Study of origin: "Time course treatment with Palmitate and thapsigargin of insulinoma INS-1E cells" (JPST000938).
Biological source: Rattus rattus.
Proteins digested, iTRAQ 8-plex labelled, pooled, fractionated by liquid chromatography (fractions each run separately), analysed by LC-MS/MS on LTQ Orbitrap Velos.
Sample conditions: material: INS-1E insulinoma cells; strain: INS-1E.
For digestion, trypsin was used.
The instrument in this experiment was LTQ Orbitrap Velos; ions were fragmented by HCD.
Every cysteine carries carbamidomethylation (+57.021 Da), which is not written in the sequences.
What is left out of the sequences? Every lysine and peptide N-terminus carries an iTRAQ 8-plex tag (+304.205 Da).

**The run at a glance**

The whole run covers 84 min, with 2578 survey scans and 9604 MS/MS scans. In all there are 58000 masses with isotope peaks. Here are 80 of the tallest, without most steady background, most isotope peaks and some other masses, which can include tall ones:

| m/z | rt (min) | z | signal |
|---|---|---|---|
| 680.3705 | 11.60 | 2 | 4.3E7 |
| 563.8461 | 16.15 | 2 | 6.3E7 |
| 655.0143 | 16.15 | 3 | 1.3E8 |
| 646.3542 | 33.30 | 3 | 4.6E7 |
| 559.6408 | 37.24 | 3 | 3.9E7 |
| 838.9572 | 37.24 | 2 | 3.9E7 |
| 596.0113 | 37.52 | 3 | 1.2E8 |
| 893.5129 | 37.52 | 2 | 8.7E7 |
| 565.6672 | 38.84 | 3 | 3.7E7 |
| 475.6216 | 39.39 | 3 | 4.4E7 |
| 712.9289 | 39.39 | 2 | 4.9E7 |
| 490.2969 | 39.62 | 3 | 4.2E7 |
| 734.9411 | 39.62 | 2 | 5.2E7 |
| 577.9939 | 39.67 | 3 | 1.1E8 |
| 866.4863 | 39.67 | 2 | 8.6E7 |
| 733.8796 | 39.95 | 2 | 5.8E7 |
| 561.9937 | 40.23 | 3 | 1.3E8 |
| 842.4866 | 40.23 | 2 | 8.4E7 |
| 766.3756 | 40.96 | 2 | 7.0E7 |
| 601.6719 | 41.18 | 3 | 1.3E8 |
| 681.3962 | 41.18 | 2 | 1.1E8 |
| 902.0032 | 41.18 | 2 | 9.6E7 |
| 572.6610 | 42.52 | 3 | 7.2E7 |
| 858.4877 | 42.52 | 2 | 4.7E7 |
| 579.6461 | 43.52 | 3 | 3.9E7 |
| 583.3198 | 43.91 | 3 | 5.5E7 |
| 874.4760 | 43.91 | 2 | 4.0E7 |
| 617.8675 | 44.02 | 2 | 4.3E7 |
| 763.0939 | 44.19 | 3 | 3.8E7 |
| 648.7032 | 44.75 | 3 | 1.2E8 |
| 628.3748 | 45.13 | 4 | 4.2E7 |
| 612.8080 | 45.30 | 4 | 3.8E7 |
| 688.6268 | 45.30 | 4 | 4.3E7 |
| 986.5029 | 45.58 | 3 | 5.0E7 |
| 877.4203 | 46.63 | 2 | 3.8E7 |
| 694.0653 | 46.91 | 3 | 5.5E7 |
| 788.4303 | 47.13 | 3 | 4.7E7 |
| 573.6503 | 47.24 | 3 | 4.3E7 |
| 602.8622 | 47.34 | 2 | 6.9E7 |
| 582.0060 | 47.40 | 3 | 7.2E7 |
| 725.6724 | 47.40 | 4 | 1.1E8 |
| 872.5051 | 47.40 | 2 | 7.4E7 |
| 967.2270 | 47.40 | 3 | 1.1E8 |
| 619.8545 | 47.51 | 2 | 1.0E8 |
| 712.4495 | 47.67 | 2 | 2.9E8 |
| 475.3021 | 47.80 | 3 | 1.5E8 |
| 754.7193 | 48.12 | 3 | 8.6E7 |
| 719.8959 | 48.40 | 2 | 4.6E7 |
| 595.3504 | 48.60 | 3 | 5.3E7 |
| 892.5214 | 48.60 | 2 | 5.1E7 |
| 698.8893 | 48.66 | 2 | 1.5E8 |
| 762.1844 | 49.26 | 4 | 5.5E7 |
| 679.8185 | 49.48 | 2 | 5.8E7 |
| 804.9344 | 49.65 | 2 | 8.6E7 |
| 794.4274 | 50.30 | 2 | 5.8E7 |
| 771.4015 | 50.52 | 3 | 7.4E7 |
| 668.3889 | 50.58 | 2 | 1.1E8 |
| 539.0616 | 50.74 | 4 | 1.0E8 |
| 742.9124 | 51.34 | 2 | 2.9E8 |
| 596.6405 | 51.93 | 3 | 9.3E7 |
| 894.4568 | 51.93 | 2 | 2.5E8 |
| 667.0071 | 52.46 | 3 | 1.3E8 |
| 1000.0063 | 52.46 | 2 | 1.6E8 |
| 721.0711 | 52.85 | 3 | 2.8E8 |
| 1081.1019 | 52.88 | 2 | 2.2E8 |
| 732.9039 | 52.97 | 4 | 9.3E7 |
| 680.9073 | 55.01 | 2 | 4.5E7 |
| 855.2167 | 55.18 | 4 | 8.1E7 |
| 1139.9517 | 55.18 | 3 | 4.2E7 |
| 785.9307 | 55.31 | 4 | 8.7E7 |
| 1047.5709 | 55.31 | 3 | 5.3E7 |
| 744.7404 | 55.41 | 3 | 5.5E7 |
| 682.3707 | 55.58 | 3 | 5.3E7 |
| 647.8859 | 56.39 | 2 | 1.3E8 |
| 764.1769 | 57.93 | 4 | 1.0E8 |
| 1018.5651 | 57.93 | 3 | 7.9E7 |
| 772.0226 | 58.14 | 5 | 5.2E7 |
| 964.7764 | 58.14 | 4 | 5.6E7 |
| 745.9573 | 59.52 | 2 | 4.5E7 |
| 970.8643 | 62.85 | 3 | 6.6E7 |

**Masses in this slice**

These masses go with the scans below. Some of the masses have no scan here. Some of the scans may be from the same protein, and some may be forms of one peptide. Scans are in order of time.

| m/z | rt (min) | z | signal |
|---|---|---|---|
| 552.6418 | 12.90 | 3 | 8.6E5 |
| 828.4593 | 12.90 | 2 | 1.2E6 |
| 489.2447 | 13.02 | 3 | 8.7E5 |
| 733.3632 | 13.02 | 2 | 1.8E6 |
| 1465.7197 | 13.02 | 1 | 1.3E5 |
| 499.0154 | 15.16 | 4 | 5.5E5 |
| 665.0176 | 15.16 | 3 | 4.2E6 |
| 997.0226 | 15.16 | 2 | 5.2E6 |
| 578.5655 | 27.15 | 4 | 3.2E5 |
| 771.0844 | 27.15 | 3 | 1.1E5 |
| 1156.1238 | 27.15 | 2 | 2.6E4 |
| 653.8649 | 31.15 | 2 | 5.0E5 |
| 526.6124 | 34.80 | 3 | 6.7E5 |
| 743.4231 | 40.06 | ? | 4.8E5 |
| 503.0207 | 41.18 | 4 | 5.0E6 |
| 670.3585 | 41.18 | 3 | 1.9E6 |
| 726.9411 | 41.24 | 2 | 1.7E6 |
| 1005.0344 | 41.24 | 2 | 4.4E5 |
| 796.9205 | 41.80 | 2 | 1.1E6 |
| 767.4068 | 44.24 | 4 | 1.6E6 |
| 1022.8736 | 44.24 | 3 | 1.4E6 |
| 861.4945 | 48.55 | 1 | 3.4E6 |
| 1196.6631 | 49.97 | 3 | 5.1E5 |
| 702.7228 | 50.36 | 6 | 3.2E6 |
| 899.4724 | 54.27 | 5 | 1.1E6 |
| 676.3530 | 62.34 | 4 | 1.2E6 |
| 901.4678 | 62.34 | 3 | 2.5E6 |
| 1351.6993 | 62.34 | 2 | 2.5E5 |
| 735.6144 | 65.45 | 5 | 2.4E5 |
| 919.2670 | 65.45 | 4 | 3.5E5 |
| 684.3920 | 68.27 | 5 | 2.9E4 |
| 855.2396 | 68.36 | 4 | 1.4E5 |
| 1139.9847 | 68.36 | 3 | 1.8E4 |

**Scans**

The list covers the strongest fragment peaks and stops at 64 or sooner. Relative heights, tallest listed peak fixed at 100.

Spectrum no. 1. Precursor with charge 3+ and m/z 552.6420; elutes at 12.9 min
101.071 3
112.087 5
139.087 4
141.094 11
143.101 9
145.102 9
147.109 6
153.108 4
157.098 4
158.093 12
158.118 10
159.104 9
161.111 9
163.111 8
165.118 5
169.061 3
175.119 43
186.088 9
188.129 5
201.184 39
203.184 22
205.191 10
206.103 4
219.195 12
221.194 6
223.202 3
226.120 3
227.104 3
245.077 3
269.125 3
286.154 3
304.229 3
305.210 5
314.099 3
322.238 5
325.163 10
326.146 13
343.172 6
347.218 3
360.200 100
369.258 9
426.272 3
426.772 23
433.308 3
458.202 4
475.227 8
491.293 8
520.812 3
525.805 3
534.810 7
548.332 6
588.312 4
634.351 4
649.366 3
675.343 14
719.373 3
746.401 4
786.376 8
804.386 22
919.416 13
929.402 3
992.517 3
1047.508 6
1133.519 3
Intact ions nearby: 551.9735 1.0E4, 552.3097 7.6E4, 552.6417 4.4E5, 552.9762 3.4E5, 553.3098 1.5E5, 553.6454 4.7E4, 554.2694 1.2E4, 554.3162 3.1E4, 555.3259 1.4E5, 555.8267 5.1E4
Peak labels:
360.200  y3
175.119  y1
426.772  b2^2
804.386  y7
675.343  y6
919.416  y8
158.093  y1-17
369.258  b1^2
186.088  internal GQ
786.376  y7-18
475.227  y4
491.293  b3^2
534.810  b4^2
343.172  y3-17
112.087  R-17 immonium
305.210  whole tag
458.202  y4-17
588.312  y5
525.805  b4-18^2
101.071  Q immonium
286.154  y2-17
245.077  internal DE
Possible sequences:
#1 KDESLDGQR (confident, 98%)
Protein: Thyroid hormone receptor interactor 4 (Trip4, A0ABK0LWZ7, Rattus norvegicus)

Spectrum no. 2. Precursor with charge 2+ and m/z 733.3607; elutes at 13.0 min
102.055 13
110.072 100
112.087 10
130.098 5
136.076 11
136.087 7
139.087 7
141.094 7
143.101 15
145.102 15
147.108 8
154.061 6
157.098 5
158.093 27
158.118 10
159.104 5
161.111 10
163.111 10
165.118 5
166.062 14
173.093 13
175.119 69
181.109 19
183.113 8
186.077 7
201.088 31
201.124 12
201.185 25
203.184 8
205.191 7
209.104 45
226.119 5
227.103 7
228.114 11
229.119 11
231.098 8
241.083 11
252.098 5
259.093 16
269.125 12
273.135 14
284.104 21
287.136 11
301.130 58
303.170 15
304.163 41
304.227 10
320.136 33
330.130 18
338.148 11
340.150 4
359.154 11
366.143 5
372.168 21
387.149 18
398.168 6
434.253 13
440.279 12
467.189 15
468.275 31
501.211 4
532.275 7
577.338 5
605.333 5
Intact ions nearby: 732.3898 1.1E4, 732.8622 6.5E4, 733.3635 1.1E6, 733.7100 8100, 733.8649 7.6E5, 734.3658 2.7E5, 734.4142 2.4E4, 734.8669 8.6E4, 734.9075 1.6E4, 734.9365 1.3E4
Peak labels:
110.072  H immonium
175.119  y1
304.163  y2
320.136  internal HAE-18
468.275  b1
158.093  y1-17
330.130  internal AEE
467.189  internal HAEE
102.055  E immonium
440.279  a1
287.136  y2-17
338.148  internal HAE
136.076  Y immonium
112.087  R-17 immonium
532.275  y4
605.333  b2
577.338  a2
Possible sequences:
#1 YHAEEVEER (confident, 99%)
Protein: Zinc finger CCHC domain-containing protein 8 (Zcchc8, D3ZUL8, Rattus norvegicus)

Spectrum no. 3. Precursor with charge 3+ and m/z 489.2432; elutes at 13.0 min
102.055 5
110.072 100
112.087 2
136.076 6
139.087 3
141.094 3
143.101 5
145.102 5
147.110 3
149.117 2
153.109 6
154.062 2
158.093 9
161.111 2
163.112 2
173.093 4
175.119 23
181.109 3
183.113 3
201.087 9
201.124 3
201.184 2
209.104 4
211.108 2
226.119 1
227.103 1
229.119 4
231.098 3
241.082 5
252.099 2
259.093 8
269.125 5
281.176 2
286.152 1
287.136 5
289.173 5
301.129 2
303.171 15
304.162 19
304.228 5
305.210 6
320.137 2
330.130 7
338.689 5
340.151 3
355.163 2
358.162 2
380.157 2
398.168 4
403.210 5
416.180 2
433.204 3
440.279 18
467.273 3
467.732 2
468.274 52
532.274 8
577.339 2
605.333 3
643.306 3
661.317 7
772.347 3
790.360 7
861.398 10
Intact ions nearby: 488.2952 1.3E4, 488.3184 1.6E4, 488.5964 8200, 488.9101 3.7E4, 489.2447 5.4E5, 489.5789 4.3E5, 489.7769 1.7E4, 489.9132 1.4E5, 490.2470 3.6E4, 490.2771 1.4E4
Same neutral mass as scan 2, in a different charge state and at about the same time. Recurring here: scan 2's b1, b2, y1, y2 and y4.
Peak labels:
110.072  H immonium
468.274  b1
175.119  y1
304.162  y2
440.279  a1
303.171  b2^2
861.398  y7
201.087  internal AE
158.093  y1-17
259.093  internal EE
532.274  y4
661.317  y5
790.360  y6
330.130  internal AEE
305.210  whole tag
136.076  Y immonium
102.055  E immonium
241.082  internal EE-18
287.136  y2-17
403.210  b4^2
338.689  b3^2
173.093  internal AE-28
209.104  internal HA
229.119  internal EV
433.204  y3
605.333  b2
181.109  internal HA-28
643.306  y5-18
201.124  internal EV-28
340.151  internal EEV-18
772.347  y6-18
231.098  internal EE-28
577.339  a2
112.087  R-17 immonium
467.732  b5^2
358.162  internal EEV
416.180  y3-17
211.108  internal EV-18
286.152  y2-18
Possible sequences:
#1 YHAEEVEER (confident, 99%)
Protein: Zinc finger CCHC domain-containing protein 8 (Zcchc8, D3ZUL8, Rattus norvegicus)

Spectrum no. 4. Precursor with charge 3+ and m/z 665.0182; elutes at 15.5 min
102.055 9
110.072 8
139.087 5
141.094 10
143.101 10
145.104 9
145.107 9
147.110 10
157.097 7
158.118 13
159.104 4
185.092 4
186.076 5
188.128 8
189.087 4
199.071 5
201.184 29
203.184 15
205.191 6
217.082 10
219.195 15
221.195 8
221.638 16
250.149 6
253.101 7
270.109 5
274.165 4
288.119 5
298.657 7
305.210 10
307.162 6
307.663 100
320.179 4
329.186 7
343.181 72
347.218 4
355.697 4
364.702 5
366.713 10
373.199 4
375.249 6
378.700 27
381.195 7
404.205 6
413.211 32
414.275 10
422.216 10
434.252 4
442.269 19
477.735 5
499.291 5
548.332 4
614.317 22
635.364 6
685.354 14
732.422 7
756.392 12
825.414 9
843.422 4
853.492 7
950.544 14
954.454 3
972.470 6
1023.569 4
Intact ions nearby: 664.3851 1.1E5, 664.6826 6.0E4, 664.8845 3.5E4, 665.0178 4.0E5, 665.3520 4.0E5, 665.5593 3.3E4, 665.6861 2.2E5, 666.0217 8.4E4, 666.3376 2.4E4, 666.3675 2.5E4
Peak labels:
307.663  b3^2
343.181  b4^2
413.211  b6-18^2
378.700  b5^2
614.317  b3
442.269  b1
221.638  b1^2
685.354  b4
950.544  y6
756.392  b5
422.216  b6^2
414.275  a1
217.082  internal SE
305.210  whole tag
825.414  b6-18
102.055  E immonium
110.072  H immonium
298.657  b3-18^2
732.422  internal PSKD
853.492  y5
157.097  internal PS-28
972.470  b7
635.364  internal SKD
250.149  b2^2
477.735  b7-18^2
288.119  internal ASE
270.109  internal ASE-18
199.071  internal SE-18
499.291  b2
189.087  internal SE-28
548.332  internal KD
185.092  internal PS
843.422  b6
954.454  b7-18
Possible sequences:
#1 HGDAASEAPSKDTV (confident, 99%)
Protein: Chromogranin-A (Chga, P10354, Rattus norvegicus)

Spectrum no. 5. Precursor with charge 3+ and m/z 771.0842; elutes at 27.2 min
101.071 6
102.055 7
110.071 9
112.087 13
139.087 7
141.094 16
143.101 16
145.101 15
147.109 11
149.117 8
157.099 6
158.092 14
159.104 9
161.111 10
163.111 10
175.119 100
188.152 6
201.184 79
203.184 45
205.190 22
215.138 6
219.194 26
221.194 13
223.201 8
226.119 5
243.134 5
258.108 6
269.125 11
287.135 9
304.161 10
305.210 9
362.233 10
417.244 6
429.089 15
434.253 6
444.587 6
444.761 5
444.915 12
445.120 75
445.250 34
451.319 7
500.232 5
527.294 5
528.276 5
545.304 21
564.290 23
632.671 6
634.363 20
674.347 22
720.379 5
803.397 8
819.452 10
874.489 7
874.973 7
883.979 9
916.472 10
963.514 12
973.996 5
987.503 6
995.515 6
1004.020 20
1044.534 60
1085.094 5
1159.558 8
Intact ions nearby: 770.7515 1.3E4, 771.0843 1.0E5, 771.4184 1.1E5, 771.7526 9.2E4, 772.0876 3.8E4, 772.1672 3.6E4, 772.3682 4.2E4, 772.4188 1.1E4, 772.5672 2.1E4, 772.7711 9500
Peak labels:
175.119  y1
1044.534  y9
564.290  b3
674.347  y5
545.304  y4
634.363  b6^2
158.092  y1-17
112.087  R-17 immonium
362.233  b1
304.161  y2
819.452  b10^2
916.472  y7
305.210  whole tag
287.135  y2-17
883.979  b11^2
803.397  y6
1159.558  y10
874.973  b11-18^2
874.489  y12^2
102.055  E immonium
417.244  y3
101.071  Q immonium
987.503  y8
500.232  internal LEEQ
528.276  y4-17
527.294  y4-18
Possible sequences:
#1 GSDRKDGALEEQIER (confident, 99%)
Protein: Nuclear cap-binding protein subunit 1 (Ncbp1, Q56A27, Rattus norvegicus)

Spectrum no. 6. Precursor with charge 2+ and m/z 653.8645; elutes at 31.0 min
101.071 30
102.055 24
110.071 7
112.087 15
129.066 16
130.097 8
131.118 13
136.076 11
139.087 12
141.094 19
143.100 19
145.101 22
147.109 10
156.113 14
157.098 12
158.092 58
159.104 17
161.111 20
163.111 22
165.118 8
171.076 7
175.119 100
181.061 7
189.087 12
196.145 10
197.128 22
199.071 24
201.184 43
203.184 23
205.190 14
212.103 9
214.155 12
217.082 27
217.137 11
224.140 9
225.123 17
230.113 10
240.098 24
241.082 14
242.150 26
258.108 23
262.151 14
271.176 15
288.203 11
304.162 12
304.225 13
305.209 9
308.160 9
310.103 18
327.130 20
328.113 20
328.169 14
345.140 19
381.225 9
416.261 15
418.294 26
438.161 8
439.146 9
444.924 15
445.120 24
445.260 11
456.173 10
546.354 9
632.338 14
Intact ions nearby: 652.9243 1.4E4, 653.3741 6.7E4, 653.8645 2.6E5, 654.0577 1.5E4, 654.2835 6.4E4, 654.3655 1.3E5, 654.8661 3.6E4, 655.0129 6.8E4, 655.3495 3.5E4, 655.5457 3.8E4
Peak labels:
175.119  y1
158.092  y1-17
101.071  Q immonium
418.294  b1
102.055  E immonium
327.130  internal QES-18
345.140  internal QES
271.176  y2-17
112.087  R-17 immonium
416.261  y3
632.338  y5
288.203  y2
308.160  y5-17^2
546.354  b2
305.209  whole tag
Possible sequences:
#1 LQESEQLR (confident, 98%)
Protein: Chitobiosyldiphosphodolichol beta-mannosyltransferase (Alg1, D4A5S6, Rattus norvegicus)

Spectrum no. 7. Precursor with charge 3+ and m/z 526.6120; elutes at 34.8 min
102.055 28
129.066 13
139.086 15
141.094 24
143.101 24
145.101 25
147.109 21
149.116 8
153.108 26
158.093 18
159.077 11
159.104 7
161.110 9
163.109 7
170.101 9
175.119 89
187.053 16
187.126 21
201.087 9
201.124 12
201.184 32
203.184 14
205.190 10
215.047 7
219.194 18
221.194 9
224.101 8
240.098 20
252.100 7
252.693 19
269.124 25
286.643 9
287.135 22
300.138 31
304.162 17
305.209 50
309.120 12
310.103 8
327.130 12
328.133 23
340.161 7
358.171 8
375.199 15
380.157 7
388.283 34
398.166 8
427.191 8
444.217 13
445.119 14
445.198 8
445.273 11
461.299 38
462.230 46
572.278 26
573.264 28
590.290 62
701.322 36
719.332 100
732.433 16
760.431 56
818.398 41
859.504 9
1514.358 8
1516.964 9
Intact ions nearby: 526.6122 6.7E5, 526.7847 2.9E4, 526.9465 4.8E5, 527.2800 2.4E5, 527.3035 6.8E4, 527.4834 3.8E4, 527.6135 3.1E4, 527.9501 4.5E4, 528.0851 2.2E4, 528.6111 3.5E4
Peak labels: no assignments
Possible sequences: not identified

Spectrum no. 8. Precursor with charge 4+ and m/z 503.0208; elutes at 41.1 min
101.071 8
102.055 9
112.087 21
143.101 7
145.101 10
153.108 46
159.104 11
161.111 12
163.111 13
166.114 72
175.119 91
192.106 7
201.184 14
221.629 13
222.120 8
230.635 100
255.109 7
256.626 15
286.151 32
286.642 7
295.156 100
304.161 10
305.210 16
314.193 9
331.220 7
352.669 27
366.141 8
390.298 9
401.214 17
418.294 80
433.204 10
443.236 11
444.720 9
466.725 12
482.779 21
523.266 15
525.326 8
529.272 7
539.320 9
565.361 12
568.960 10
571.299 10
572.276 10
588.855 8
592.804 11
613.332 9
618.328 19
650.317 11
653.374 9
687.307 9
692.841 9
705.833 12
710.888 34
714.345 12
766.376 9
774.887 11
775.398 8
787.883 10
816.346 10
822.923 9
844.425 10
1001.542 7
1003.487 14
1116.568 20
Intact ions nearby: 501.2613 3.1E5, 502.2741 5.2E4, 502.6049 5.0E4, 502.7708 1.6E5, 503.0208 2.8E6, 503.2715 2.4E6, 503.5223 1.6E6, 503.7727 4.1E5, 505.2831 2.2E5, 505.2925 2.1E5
Peak labels:
295.156  y4^2
230.635  y3^2
175.119  y1
418.294  b1
166.114  y2^2
710.888  b9^2
286.151  y4-18^2
352.669  y5^2
482.779  b5^2
112.087  R-17 immonium
401.214  y9^3
305.210  whole tag
523.266  y8^2
221.629  y3-18^2
466.725  y7^2
565.361  b2
714.345  y11-17^2
592.804  y9-17^2
443.236  y3-17
650.317  y10-17^2
572.276  y4-17
787.883  y12-17^2
571.299  y4-18
816.346  y6-17
653.374  b8^2
102.055  E immonium
390.298  a1
687.307  y5-17
539.320  b6^2
314.193  y2-17
588.855  b7^2
101.071  Q immonium
222.120  y3-17^2
286.642  y4-17^2
331.220  y2
Possible sequences:
#1 LFQDRLVEDEERR (confident, 99%)
Protein: Cytoplasmic dynein 1 heavy chain 1 (Dync1h1, P38650, Rattus norvegicus)

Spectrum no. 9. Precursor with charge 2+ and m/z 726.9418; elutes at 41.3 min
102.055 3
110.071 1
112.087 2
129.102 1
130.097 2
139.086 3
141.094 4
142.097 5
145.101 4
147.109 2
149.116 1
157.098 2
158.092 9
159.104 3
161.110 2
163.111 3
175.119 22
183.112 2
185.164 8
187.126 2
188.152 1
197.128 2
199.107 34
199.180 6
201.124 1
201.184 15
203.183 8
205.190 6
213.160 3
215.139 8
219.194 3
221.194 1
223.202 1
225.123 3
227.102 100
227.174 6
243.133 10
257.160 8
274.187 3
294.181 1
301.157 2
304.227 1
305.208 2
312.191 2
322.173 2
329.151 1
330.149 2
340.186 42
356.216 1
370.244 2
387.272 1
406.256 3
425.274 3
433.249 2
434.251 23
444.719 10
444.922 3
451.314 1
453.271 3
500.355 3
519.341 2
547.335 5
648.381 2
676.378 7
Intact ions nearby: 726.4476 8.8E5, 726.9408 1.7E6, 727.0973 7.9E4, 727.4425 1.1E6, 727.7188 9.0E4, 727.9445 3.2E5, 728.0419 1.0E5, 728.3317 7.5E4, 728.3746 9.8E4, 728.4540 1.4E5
Peak labels: no assignments
Possible sequences: no peptide assigned

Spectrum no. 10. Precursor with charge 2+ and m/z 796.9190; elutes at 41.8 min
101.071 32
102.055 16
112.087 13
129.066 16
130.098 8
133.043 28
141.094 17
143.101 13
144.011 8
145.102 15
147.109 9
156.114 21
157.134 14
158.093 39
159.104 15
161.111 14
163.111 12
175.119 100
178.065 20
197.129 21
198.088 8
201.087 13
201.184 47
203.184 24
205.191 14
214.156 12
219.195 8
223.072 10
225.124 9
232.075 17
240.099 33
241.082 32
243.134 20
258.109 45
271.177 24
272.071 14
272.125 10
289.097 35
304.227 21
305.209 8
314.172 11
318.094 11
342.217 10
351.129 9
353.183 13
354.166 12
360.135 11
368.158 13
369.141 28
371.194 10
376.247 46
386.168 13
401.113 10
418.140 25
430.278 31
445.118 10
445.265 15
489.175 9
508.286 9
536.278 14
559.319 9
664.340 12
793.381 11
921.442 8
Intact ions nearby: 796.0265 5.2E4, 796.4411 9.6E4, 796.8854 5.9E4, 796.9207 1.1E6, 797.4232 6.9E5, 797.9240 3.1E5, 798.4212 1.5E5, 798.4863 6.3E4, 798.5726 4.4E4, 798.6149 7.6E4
Peak labels:
175.119  y1
376.247  b1
158.093  y1-17
101.071  Q immonium
430.278  y4
133.043  C(cam) immonium
418.140  internal CQE
271.177  y2-17
102.055  E immonium
536.278  b2
368.158  internal QEQ-18
353.183  internal EQI-18
386.168  internal QEQ
112.087  R-17 immonium
664.340  b3
314.172  internal IEA
793.381  b4
342.217  y3-17
272.125  internal EAA
371.194  internal EQI
508.286  a2
559.319  y5
921.442  b5
305.209  whole tag
Possible sequences:
#1 ACQEQIEAALR (confident, 99%)
Protein: G1/S-specific cyclin-D3 (Ccnd3, M0R5N2, Rattus norvegicus)

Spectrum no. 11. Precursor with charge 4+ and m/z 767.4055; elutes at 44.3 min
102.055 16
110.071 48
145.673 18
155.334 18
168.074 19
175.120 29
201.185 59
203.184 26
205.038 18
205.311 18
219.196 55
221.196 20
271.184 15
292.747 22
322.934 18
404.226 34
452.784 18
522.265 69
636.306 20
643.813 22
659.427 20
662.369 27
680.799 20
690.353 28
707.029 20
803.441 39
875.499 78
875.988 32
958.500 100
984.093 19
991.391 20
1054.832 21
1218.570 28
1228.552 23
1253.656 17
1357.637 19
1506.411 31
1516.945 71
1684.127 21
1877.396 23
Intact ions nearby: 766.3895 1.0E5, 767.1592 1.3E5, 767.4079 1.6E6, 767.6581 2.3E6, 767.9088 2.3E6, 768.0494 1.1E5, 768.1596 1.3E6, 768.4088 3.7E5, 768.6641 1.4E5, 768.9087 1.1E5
Peak labels:
958.500  y8
875.499  y12^2
522.265  b2
803.441  b5
404.226  y3
875.988  y12^2 13C
175.120  y1
690.353  b4
1218.570  b9
662.369  a4
102.055  E immonium
Possible sequences:
#1 GCPALGDENVPVYKPQTLDTQR (probable, 90%)
Protein: Choline dehydrogenase, mitochondrial (Chdh, Q6UPE0, Rattus norvegicus)

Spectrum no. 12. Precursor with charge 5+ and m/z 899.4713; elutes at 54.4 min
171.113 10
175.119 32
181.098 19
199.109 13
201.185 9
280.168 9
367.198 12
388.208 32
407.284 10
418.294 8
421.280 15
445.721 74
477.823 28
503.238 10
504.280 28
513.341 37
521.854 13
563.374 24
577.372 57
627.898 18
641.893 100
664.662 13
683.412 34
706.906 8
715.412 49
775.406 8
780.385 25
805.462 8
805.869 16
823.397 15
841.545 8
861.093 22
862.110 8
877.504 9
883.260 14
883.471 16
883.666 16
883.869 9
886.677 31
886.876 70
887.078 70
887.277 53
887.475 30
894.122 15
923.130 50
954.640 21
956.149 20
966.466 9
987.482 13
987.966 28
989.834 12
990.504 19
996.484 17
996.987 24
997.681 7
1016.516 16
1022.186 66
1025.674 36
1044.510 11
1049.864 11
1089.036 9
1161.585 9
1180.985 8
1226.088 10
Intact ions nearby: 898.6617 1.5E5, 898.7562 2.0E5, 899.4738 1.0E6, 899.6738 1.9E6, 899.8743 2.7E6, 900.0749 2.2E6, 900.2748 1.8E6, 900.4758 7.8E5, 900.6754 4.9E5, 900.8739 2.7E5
Peak labels:
641.893  b9^2
445.721  y7^2
887.078  precursor-64^5 13C2
886.876  precursor-64^5 13C
1022.186  y27^3
577.372  b8^2
887.277  precursor-64^5 13C3
923.130  y24^3
715.412  b10^2
513.341  b7^2
1025.674  b7
175.119  y1
388.208  y6^2
886.677  precursor-64^5
504.280  y4
987.966  y17-17^2
477.823  b6^2
780.385  y20^3
996.987  y17^2 13C
861.093  y22^3
954.640  b6
956.149  y25^3
181.098  internal PT-18
996.484  y17^2
805.869  y14^2
823.397  y21^3
421.280  b5^2
894.122  y23^3
199.109  internal PT
664.662  y17^3
989.834  y26^3
1044.510  y18-17^2
1226.088  y21-17^2
171.113  internal PT-28
503.238  y8^2
706.906  b10-17^2
418.294  b1
805.462  b12-18^2
775.406  y6
841.545  b5
997.681  a7
Possible sequences:
#1 IRGPLLAQEM[Oxidation]PTVSVLEYALPQRPPQGPEDDRDLSER (confident, 99%)
Protein: Protein PAT1 homolog 1 (Patl1, B5DF93, Rattus norvegicus)

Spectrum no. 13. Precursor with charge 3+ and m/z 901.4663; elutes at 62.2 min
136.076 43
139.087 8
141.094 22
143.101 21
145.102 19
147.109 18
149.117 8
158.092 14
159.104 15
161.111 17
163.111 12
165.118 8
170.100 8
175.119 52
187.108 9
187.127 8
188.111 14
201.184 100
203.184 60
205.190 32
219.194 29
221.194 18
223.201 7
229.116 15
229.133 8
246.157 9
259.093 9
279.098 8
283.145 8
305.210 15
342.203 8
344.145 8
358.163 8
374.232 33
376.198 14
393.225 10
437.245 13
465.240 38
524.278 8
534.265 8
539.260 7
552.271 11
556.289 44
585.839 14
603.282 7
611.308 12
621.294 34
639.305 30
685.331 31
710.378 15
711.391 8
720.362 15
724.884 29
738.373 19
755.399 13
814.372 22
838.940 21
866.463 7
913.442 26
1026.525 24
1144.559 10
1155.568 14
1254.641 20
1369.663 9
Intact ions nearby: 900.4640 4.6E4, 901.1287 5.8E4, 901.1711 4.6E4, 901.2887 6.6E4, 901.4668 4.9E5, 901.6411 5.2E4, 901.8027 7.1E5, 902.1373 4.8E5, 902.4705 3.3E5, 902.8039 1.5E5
Peak labels:
175.119  y1
556.289  y4
136.076  Y immonium
465.240  b1
621.294  b3-18
685.331  y5
639.305  b3
724.884  b7^2
913.442  y7
1026.525  y8
814.372  y6
838.940  b9^2
1254.641  y10
738.373  b4
229.116  internal VE
305.210  whole tag
720.362  b4-18
710.378  a4
158.092  y1-17
376.198  y3-17
1155.568  y9
585.839  b5^2
437.245  a1
611.308  a3
552.271  b2
393.225  y3
246.157  y2
259.093  internal EE
1369.663  y11
187.108  internal SV
279.098  internal YD
711.391  internal KYD
229.133  y2-17
534.265  b2-18
358.163  internal VEE
524.278  a2
344.145  internal DVE
342.203  internal VEI
539.260  y4-17
Possible sequences:
#1 CSSVKYDVEIVEEYFAR (confident, 99%)
Protein: E3 ubiquitin-protein ligase UBR4 (Ubr4, Q2TL32, Rattus norvegicus)

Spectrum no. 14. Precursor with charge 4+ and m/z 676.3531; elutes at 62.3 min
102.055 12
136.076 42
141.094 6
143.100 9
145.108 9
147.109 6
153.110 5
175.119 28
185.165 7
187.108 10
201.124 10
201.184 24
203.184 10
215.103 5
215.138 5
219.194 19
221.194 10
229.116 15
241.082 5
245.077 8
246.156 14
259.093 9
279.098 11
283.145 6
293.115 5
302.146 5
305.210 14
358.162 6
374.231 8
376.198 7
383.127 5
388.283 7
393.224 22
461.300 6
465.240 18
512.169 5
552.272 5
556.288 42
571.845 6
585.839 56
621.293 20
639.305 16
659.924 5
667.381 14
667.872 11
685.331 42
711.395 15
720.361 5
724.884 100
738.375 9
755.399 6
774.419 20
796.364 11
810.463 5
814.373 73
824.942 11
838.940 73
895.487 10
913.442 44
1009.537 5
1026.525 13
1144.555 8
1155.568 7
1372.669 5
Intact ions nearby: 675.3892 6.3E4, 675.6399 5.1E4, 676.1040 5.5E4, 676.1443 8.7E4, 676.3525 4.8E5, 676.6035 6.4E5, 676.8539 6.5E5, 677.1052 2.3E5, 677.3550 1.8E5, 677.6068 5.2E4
The same neutral mass as scan 13, at another charge and at about the same time. Recurring here: scan 13's y2, y3, y4, y5, y6, y7, y8 and y9.
Peak labels:
724.884  b7^2
814.373  y6
838.940  b9^2
585.839  b5^2
913.442  y7
136.076  Y immonium
556.288  y4
685.331  y5
175.119  y1
393.224  y3
774.419  b8^2
621.293  b3-18
465.240  b1
639.305  b3
711.395  internal KYD
229.116  internal VE
305.210  whole tag
246.156  y2
667.381  b6^2
1026.525  y8
102.055  E immonium
796.364  y6-18
667.872  b6^2 13C
279.098  internal YD
201.124  internal VE-28
895.487  b10^2
187.108  internal SV
259.093  internal EE
738.375  b4
376.198  y3-17
1155.568  y9
358.162  internal VEE
1009.537  b12^2
552.272  b2
293.115  internal EY
215.103  internal DV
241.082  internal EE-18
810.463  internal VKYD
720.361  b4-18
Possible sequences:
#1 CSSVKYDVEIVEEYFAR (confident, 99%)
Protein: E3 ubiquitin-protein ligase UBR4 (Ubr4, Q2TL32, Rattus norvegicus)

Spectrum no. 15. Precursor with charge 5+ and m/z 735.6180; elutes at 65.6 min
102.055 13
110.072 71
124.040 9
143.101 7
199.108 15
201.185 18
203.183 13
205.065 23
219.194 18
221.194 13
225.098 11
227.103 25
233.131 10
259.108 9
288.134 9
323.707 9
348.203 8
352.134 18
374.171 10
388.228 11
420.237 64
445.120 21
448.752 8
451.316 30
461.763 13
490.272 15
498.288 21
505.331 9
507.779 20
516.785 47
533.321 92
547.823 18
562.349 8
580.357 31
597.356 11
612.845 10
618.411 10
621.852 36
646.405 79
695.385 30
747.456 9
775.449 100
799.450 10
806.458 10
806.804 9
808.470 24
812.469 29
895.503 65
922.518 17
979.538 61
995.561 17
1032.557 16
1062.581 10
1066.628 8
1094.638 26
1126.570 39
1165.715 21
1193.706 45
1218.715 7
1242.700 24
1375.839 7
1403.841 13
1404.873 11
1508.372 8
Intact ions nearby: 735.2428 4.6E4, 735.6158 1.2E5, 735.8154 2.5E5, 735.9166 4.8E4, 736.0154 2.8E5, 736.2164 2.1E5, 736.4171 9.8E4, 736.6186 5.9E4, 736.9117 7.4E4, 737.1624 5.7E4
Peak labels:
775.449  b4
533.321  b2
646.405  b3
110.072  H immonium
895.503  y5
420.237  b1
979.538  b6
516.785  y6^2
1126.570  b7
621.852  y8^2
580.357  y2
451.316  y1
695.385  y3
812.469  y19^3
227.103  internal PE
1242.700  y8
808.470  y4
205.065  internal GM[Oxidation]
507.779  y6-18^2
352.134  internal FGM[Oxidation]
922.518  b5
1032.557  y6
199.108  internal PE-28
102.055  E immonium
225.098  internal HS
612.845  y8-18^2
618.411  a3
1062.581  b7-64
374.171  internal PEF
505.331  a2
747.456  a4
562.349  y2-18
348.203  internal PLH
Possible sequences:
#1 DLIEFGM[Oxidation]IPEFVGRLPVVVPLHSLDEK (confident, 99%)
Protein: ATP-dependent clpX-like chaperone, mitochondrial (Clpx, Q5U2U0, Rattus norvegicus)

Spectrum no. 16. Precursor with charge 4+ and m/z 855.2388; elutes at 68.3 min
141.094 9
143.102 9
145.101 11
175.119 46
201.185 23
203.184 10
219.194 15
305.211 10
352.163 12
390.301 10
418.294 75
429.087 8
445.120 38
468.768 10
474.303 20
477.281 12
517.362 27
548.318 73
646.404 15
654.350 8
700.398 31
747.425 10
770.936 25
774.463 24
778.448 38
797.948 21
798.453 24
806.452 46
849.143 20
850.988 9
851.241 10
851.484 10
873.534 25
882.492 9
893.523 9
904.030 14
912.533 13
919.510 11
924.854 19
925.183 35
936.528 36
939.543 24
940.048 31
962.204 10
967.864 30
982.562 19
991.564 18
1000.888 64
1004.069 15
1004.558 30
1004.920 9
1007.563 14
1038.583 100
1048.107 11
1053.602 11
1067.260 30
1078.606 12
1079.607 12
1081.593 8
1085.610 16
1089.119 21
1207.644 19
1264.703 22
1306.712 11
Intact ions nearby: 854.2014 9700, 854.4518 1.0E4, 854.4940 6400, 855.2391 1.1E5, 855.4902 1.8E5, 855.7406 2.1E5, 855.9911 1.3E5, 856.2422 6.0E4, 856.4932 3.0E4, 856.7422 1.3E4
Peak labels:
418.294  b1
548.318  y10^2
1000.888  y28^3
175.119  y1
806.452  b12^2
778.448  y22^3
936.528  y8-17
925.183  y26^3 13C
940.048  y18^2 13C
700.398  y6
967.864  y27^3
1004.558  y19^2 13C
517.362  b2
770.936  b11^2
873.534  b5
798.453  y15^2 13C
774.463  b4
939.543  y18^2
1264.703  y24-17^2
797.948  y15^2
1089.119  y21^2
474.303  y4
849.143  y24^3
1207.644  y11-17
982.562  b16-18^2
924.854  y26^3
991.564  b16^2
1085.610  b7
646.404  b3
1004.069  y19^2
904.030  y17^2
1007.563  y9-17
912.533  b14^2
477.281  y8^2
1079.607  y10-17 13C
1078.606  y10-17
1048.107  b17^2
1053.602  y20^2
1306.712  y12-17
305.211  whole tag
851.484  precursor-17^4 13C2
468.768  y8-17^2
851.241  precursor-17^4 13C
390.301  a1
747.425  y14^2
850.988  precursor-17^4
Possible sequences:
#1 LVEQVPDRAVEAVLTGLVEAAPRPEVLSR (confident, 99%)
Protein: Telomere length regulation protein TEL2 homolog (Telo2, D3ZQ30, Rattus norvegicus)

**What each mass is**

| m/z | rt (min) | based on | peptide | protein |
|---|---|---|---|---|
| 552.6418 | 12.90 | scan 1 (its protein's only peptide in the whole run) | KDESLDGQR | Trip4 (rests on one peptide) |
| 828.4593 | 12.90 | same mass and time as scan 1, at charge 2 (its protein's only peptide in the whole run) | KDESLDGQR | Trip4 (rests on one peptide) |
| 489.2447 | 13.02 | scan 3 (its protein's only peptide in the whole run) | YHAEEVEER | Zcchc8 (rests on one peptide) |
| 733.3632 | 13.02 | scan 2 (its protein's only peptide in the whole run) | YHAEEVEER | Zcchc8 (rests on one peptide) |
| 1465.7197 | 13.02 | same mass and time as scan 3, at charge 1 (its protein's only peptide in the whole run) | YHAEEVEER | Zcchc8 (rests on one peptide) |
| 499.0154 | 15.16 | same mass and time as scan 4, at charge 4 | HGDAASEAPSKDTV | Chga |
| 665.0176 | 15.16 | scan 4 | HGDAASEAPSKDTV | Chga |
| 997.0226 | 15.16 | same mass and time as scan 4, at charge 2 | HGDAASEAPSKDTV | Chga |
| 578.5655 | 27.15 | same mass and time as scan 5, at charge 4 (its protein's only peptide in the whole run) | GSDRKDGALEEQIER | Ncbp1 (rests on one peptide) |
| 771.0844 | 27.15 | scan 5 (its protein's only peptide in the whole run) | GSDRKDGALEEQIER | Ncbp1 (rests on one peptide) |
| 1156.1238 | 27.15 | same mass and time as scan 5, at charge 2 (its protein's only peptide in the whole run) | GSDRKDGALEEQIER | Ncbp1 (rests on one peptide) |
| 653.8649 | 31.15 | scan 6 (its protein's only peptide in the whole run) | LQESEQLR | Alg1 (rests on one peptide) |
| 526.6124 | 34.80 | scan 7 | no label | - |
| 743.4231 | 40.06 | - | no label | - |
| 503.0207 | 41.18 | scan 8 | LFQDRLVEDEERR | Dync1h1 |
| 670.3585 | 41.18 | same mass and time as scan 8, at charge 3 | LFQDRLVEDEERR | Dync1h1 |
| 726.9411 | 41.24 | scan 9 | no label | - |
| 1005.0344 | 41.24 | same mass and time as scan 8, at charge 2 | LFQDRLVEDEERR | Dync1h1 |
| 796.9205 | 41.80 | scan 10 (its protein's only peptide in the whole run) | ACQEQIEAALR | Ccnd3 (rests on one peptide) |
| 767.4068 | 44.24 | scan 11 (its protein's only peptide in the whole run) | GCPALGDENVPVYKPQTLDTQR | Chdh (rests on one peptide) |
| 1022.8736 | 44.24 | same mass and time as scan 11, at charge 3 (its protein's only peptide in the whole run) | GCPALGDENVPVYKPQTLDTQR | Chdh (rests on one peptide) |
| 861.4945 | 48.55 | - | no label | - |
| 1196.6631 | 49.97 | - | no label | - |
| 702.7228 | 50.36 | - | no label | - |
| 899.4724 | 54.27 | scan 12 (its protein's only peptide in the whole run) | IRGPLLAQEM[Oxidation]PTVSVLEYALPQRPPQGPEDDRDLSER | Patl1 (rests on one peptide) |
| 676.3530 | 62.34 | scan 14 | CSSVKYDVEIVEEYFAR | Ubr4 |
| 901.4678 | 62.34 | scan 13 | CSSVKYDVEIVEEYFAR | Ubr4 |
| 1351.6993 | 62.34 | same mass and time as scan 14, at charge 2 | CSSVKYDVEIVEEYFAR | Ubr4 |
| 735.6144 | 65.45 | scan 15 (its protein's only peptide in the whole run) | DLIEFGM[Oxidation]IPEFVGRLPVVVPLHSLDEK | Clpx (rests on one peptide) |
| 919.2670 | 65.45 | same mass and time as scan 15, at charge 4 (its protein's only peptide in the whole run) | DLIEFGM[Oxidation]IPEFVGRLPVVVPLHSLDEK | Clpx (rests on one peptide) |
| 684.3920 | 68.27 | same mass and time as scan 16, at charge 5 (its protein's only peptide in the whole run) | LVEQVPDRAVEAVLTGLVEAAPRPEVLSR | Telo2 (rests on one peptide) |
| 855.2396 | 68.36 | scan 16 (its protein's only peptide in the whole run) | LVEQVPDRAVEAVLTGLVEAAPRPEVLSR | Telo2 (rests on one peptide) |
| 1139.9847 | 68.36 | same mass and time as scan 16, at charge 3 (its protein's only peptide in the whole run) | LVEQVPDRAVEAVLTGLVEAAPRPEVLSR | Telo2 (rests on one peptide) |